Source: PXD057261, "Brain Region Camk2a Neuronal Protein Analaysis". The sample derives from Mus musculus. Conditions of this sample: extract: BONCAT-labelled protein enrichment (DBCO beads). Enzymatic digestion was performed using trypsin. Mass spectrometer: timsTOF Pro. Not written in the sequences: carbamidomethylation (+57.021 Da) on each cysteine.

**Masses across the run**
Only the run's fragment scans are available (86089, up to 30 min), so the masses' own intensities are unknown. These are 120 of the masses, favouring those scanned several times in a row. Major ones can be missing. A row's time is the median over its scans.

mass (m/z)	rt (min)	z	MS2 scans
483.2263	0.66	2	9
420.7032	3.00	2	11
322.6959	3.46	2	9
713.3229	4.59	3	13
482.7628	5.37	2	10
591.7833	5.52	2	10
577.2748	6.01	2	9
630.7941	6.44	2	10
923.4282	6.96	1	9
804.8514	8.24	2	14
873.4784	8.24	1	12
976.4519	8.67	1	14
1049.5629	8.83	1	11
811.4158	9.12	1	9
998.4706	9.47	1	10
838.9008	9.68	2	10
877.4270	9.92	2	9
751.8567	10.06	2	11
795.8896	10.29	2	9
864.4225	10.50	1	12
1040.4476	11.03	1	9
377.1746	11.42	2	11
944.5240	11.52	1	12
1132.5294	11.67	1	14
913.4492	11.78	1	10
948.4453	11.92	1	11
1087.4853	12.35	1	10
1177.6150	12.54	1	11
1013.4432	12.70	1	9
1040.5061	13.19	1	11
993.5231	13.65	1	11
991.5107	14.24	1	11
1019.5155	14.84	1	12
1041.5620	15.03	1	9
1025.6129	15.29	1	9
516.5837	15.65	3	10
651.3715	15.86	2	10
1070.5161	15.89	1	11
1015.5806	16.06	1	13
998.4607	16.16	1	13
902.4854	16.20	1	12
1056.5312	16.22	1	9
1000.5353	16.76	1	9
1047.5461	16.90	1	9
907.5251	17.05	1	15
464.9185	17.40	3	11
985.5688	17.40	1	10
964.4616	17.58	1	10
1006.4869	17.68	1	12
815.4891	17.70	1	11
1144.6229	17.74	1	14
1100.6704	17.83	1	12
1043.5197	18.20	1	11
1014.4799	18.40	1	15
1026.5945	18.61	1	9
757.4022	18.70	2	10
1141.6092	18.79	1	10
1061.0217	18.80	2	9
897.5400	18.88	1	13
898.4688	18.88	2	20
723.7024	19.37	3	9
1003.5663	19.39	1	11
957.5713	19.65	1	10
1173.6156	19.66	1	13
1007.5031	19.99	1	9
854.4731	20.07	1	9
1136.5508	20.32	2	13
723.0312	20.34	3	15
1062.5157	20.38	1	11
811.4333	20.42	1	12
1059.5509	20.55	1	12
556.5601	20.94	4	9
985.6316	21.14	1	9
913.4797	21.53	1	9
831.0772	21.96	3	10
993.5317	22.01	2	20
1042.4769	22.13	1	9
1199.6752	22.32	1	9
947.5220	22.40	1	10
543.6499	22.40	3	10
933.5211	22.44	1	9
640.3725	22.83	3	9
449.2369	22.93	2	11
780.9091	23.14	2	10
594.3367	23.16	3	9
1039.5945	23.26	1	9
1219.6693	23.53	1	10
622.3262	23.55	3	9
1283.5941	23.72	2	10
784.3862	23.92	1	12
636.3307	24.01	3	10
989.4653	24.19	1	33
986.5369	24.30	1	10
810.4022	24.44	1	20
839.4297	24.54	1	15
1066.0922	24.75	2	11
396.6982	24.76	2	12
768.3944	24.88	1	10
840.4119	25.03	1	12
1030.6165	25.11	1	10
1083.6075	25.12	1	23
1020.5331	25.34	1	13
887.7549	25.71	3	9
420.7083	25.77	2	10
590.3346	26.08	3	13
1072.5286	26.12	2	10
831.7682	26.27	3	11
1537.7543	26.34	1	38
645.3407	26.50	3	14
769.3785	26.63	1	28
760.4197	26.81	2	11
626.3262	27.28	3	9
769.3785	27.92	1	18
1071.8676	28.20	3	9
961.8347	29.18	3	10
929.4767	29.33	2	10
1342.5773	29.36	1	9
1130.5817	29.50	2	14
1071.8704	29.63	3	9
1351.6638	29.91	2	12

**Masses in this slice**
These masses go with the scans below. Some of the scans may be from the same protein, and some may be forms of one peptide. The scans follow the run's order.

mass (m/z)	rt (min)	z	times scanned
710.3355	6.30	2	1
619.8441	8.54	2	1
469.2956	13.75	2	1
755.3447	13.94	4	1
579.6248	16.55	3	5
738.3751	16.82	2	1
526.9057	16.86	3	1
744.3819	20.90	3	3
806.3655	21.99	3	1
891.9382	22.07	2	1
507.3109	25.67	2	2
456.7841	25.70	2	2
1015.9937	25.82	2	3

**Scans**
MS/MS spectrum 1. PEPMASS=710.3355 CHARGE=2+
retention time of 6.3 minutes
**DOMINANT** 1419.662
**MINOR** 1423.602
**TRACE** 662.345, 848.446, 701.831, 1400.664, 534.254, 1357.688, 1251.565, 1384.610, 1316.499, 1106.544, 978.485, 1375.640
Putative IDs:
1. (pyro)-ETTEESVKETER 0.35
Source protein: Guanine deaminase (Gda, Q9R111), if the peptide is right
Matched peaks: 534.254 -> y4 | 662.345 -> y5 | 848.446 -> y7 | 1106.544 -> y9 | 701.831 -> prec-NH3++ | 1419.662 -> prec

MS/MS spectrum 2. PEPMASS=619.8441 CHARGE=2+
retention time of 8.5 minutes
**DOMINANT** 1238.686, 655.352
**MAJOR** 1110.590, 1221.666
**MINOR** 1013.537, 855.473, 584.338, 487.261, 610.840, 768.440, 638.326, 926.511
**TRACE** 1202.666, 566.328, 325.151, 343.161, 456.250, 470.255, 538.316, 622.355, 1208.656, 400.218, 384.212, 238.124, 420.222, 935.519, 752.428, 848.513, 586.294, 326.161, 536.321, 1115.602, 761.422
Putative IDs:
1. KPSASLPAPSGAR 0.99
Source protein: Echinoderm microtubule-associated protein-like 1 (Eml1, Q05BC3)
Matched peaks: 487.261 -> y5 | 655.352 -> y7 | 768.440 -> y8 | 855.473 -> y9 | 926.511 -> y10 | 1013.537 -> y11 | 1110.590 -> y12 | 584.338 -> b6 | 752.428 -> b8 | 638.326 -> y7-NH3 | 566.328 -> b6-H2O | 610.840 -> prec-H2O++ | 1238.686 -> prec | 343.161 -> int PSAS

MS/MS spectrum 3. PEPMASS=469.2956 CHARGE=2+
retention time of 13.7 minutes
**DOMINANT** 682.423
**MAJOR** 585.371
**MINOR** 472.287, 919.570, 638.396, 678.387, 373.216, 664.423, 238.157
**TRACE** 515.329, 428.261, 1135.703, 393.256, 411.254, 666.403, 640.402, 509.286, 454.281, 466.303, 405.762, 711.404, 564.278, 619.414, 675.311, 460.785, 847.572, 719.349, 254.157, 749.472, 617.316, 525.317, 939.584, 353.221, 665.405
Putative IDs:
1. (fo)-VKPIVTPR 0.90
Source protein: Guanine deaminase (Gda, Q9R111)
Matched peaks: 373.216 -> y3 | 472.287 -> y4 | 585.371 -> y5 | 682.423 -> y6 | 405.762 -> y7++ | 353.221 -> b3 | 466.303 -> b4 | 454.281 -> y4-H2O | 665.405 -> y6-NH3 | 238.157 -> b2-H2O | 460.785 -> prec-NH3++

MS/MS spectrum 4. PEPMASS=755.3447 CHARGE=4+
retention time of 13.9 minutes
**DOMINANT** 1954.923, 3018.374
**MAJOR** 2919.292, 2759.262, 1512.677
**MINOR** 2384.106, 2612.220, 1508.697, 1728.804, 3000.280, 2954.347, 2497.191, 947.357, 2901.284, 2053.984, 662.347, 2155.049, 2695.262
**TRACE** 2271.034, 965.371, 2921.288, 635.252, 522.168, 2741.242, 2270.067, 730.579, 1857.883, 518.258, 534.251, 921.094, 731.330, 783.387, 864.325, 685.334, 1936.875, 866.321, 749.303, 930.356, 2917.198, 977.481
Putative IDs:
1. VCM(ox)DLNDTVPEYKETTEESVKETER 0.99
Source protein: Guanine deaminase (Gda, Q9R111)
Matched peaks: 534.251 -> y4 | 662.347 -> y5 | 977.481 -> y8 | 783.387 -> y13++ | 1857.883 -> y15 | 1954.923 -> y16 | 2053.984 -> y17 | 685.334 -> y17+++ | 2155.049 -> y18 | 2270.067 -> y19 | 2384.106 -> y20 | 2497.191 -> y21 | 2612.220 -> y22 | 2759.262 -> y23 | 2919.292 -> y24 | 730.579 -> y24++++ | 522.168 -> b4 | 635.252 -> b5 | 864.325 -> b7 | 965.371 -> b8 | 2695.262 -> y23-CH4SO | 2741.242 -> y23-H2O | 2901.284 -> y24-H2O | 947.357 -> b8-H2O | 518.258 -> int PEYK

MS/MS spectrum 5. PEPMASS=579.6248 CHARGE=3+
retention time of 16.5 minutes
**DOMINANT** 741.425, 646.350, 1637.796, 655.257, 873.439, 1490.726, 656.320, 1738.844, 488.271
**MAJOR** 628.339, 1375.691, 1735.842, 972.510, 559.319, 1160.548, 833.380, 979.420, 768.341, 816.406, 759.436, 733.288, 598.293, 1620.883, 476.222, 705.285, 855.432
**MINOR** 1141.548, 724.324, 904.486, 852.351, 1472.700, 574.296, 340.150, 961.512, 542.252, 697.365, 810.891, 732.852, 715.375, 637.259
Putative IDs: unidentified

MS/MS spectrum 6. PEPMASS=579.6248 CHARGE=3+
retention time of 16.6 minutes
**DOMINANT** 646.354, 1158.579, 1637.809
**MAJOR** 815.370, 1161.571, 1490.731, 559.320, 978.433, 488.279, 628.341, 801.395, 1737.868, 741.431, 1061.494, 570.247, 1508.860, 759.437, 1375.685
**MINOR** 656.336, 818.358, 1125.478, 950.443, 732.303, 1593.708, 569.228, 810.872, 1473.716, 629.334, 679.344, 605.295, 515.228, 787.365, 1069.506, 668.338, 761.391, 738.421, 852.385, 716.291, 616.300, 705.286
Putative IDs: none found

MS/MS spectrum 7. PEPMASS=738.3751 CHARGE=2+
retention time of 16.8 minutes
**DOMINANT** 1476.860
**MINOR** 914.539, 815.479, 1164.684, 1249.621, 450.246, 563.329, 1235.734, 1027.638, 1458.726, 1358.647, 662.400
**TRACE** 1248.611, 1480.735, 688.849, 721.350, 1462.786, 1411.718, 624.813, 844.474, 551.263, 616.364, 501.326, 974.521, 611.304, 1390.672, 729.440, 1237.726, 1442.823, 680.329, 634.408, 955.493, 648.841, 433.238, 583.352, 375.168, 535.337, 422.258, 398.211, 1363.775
Putative IDs:
1. VQM(ox)QEDDIQLLK 0.90
Source protein: Echinoderm microtubule-associated protein-like 1 (Eml1, Q05BC3)
Matched peaks: 729.440 -> y6 | 844.474 -> y7 | 1248.611 -> y10 | 624.813 -> y10++ | 688.849 -> y11++ | 375.168 -> b3 | 955.493 -> y8-H2O | 1358.647 -> y11-H2O | 680.329 -> y11-NH3++ | 1249.621 -> y10 M+1
Probably mixed in: LQAHLVAQTNLLR, charge 2, m/z 738.93; its peaks: 450.246 -> b4 | 563.329 -> b5 | 662.400 -> b6 | 914.539 -> y8 | 1164.684 -> y10 | 1363.775 -> y12

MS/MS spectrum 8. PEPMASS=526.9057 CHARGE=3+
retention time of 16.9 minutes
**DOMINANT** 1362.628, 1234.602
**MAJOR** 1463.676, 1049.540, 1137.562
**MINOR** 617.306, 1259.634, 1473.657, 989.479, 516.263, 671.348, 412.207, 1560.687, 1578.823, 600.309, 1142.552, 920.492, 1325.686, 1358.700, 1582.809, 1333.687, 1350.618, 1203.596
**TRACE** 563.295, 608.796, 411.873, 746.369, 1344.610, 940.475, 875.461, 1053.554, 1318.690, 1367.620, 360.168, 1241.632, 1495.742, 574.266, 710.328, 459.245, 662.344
Putative IDs: no reliable match

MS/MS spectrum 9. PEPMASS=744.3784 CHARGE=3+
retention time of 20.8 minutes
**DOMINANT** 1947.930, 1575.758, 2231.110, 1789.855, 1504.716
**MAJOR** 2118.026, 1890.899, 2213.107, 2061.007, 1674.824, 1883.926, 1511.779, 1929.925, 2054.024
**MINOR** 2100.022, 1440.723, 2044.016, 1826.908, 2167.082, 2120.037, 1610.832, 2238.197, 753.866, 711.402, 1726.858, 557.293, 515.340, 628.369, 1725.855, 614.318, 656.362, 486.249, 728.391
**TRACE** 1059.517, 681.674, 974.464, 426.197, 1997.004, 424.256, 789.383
Putative IDs:
1. IGLGTDVAGGYSYSM(ox)LDAIRR 0.99
Source protein: Guanine deaminase (Gda, Q9R111)
Matched peaks: 515.340 -> y4 | 1504.716 -> y13 | 1575.758 -> y14 | 1674.824 -> y15 | 1789.855 -> y16 | 1890.899 -> y17 | 1947.930 -> y18 | 974.464 -> y18++ | 2061.007 -> y19 | 2118.026 -> y20 | 1059.517 -> y20++ | 557.293 -> b6 | 656.362 -> b7 | 1440.723 -> y13-CH4SO | 1610.832 -> y15-CH4SO | 1725.855 -> y16-CH4SO | 1826.908 -> y17-CH4SO | 1883.926 -> y18-CH4SO | 1929.925 -> y18-H2O | 1997.004 -> y19-CH4SO | 2054.024 -> y20-CH4SO | 2100.022 -> y20-H2O | 424.256 -> b5-H2O | 628.369 -> a7 | 2231.110 -> prec | 1726.858 -> y16-CH4SO M+1

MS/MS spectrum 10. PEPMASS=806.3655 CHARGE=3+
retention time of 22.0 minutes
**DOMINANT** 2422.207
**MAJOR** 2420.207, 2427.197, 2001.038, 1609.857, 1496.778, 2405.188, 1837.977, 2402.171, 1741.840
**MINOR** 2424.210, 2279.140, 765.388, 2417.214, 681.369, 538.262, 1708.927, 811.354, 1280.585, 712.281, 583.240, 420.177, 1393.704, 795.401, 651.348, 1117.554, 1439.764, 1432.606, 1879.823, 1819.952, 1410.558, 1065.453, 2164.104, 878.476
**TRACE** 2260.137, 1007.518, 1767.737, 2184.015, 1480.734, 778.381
Putative IDs:
1. TVM(ox)AH(ox)GCYLSEEELNIFSER 0.35
Source protein: Guanine deaminase (Gda, Q9R111), if the peptide is right
Matched peaks: 538.262 -> y4 | 651.348 -> y5 | 765.388 -> y6 | 878.476 -> y7 | 1007.518 -> y8 | 1065.453 -> b9 | 1410.558 -> b12 | 1879.823 -> b16

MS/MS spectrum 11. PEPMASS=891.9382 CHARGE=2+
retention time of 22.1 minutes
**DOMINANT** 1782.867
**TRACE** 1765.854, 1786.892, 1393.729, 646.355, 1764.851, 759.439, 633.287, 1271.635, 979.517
Putative IDs:
1. (fo)-VFDKDGNGYISAAELR 0.35
Source protein: Calmodulin-1 (Calm1, P0DP26), if the peptide is right
Matched peaks: 646.355 -> y6 | 759.439 -> y7 | 979.517 -> y9 | 1393.729 -> y13 | 633.287 -> b5 | 1782.867 -> prec

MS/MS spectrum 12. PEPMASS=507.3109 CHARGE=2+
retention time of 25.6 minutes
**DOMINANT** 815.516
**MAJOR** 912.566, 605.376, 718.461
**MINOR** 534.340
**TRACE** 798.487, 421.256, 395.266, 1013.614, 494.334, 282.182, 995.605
Putative IDs:
1. TPPLALVFR 0.99
Source protein: Guanine deaminase (Gda, Q9R111)
Matched peaks: 421.256 -> y3 | 534.340 -> y4 | 605.376 -> y5 | 718.461 -> y6 | 815.516 -> y7 | 912.566 -> y8 | 798.487 -> y7-NH3 | 1013.614 -> prec | 282.182 -> int PLA | 395.266 -> int PLAL | 494.334 -> int PLALV

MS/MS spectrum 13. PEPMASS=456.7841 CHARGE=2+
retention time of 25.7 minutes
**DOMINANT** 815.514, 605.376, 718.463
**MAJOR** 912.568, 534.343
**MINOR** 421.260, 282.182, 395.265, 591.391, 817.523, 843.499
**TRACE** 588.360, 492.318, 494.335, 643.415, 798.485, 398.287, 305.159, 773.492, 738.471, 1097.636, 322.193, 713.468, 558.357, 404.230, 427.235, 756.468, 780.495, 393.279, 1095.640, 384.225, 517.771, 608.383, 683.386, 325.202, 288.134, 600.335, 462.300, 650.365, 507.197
Relative to scan 12, the neutral mass is about 101.05 Da lighter. The peaks in common include that scan's y3, y4, y5, y6 and y7.
Putative IDs:
1. PPLALVFR 0.99
Source protein: Guanine deaminase (Gda, Q9R111)
Matched peaks: 322.193 -> y2 | 421.260 -> y3 | 534.343 -> y4 | 605.376 -> y5 | 718.463 -> y6 | 815.514 -> y7 | 492.318 -> b5 | 591.391 -> b6 | 305.159 -> y2-NH3 | 404.230 -> y3-NH3 | 588.360 -> y5-NH3 | 798.485 -> y7-NH3 | 912.568 -> prec | 282.182 -> int PLA | 395.265 -> int PLAL | 494.335 -> int PLALV

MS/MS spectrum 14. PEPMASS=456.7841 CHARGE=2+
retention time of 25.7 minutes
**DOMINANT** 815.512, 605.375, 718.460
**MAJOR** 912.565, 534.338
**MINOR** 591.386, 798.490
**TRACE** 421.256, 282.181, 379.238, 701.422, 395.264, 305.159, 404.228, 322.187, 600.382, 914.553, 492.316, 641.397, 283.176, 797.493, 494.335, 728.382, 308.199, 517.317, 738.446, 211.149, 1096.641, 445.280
The same precursor as scan 13 and at about the same time. Recurring here: that scan's b5, b6, y2, y3, y4, y5, y6 and y7.
Putative IDs:
1. PPLALVFR 0.99
Source protein: Guanine deaminase (Gda, Q9R111)
Matched peaks: 322.187 -> y2 | 421.256 -> y3 | 534.338 -> y4 | 605.375 -> y5 | 718.460 -> y6 | 815.512 -> y7 | 308.199 -> b3 | 379.238 -> b4 | 492.316 -> b5 | 591.386 -> b6 | 738.446 -> b7 | 305.159 -> y2-NH3 | 404.228 -> y3-NH3 | 517.317 -> y4-NH3 | 798.490 -> y7-NH3 | 912.565 -> prec | 282.181 -> int PLA | 395.264 -> int PLAL | 494.335 -> int PLALV | 641.397 -> int PLALVF

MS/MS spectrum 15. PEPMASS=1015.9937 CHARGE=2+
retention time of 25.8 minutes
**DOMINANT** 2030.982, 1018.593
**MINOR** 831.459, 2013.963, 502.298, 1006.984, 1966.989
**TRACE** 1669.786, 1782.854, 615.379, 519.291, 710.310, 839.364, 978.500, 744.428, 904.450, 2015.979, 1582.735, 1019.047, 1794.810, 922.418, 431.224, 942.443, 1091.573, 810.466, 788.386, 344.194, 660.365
Putative IDs:
1. FTLSCTETLM(ox)SELGNIAK 0.99
Source protein: Guanine deaminase (Gda, Q9R111)
Matched peaks: 502.298 -> y5 | 615.379 -> y6 | 744.428 -> y7 | 831.459 -> y8 | 978.500 -> y9 | 1091.573 -> y10 | 1582.735 -> y14 | 1669.786 -> y15 | 1782.854 -> y16 | 942.443 -> y17++ | 710.310 -> b6 | 839.364 -> b7 | 344.194 -> b3-H2O | 431.224 -> b4-H2O | 1006.984 -> prec-H2O++ | 2030.982 -> prec

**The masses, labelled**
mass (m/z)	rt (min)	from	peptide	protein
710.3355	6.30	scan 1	(pyro)-ETTEESVKETER (only a guess)	Gda, if the peptide is right
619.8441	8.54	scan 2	KPSASLPAPSGAR	Eml1
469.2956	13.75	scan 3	(fo)-VKPIVTPR	Gda
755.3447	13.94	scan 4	VCM(ox)DLNDTVPEYKETTEESVKETER	Gda
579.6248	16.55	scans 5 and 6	no label	-
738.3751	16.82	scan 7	VQM(ox)QEDDIQLLK	Eml1
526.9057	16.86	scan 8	no label	-
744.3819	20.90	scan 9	IGLGTDVAGGYSYSM(ox)LDAIRR	Gda
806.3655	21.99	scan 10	TVM(ox)AH(ox)GCYLSEEELNIFSER (only a guess)	Gda, if the peptide is right
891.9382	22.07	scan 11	(fo)-VFDKDGNGYISAAELR (only a guess)	Calm1, if the peptide is right
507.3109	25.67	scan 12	TPPLALVFR	Gda
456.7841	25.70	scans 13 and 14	PPLALVFR	Gda
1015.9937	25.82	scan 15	FTLSCTETLM(ox)SELGNIAK	Gda

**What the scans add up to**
- Scans 2 and 7: 2 peptides of Echinoderm microtubule-associated protein-like 1 (Eml1, Q05BC3). These scans cover residues 45-56 and 106-118 of its 814 residues.
- Scans 3, 4, 9, 12, 13, 14 and 15: 6 peptides of Guanine deaminase (Gda, Q9R111). These scans cover residues 6-14, 169-193, 206-231 and 325-345 of its 454 residues. Scans 1 and 10 may belong here too.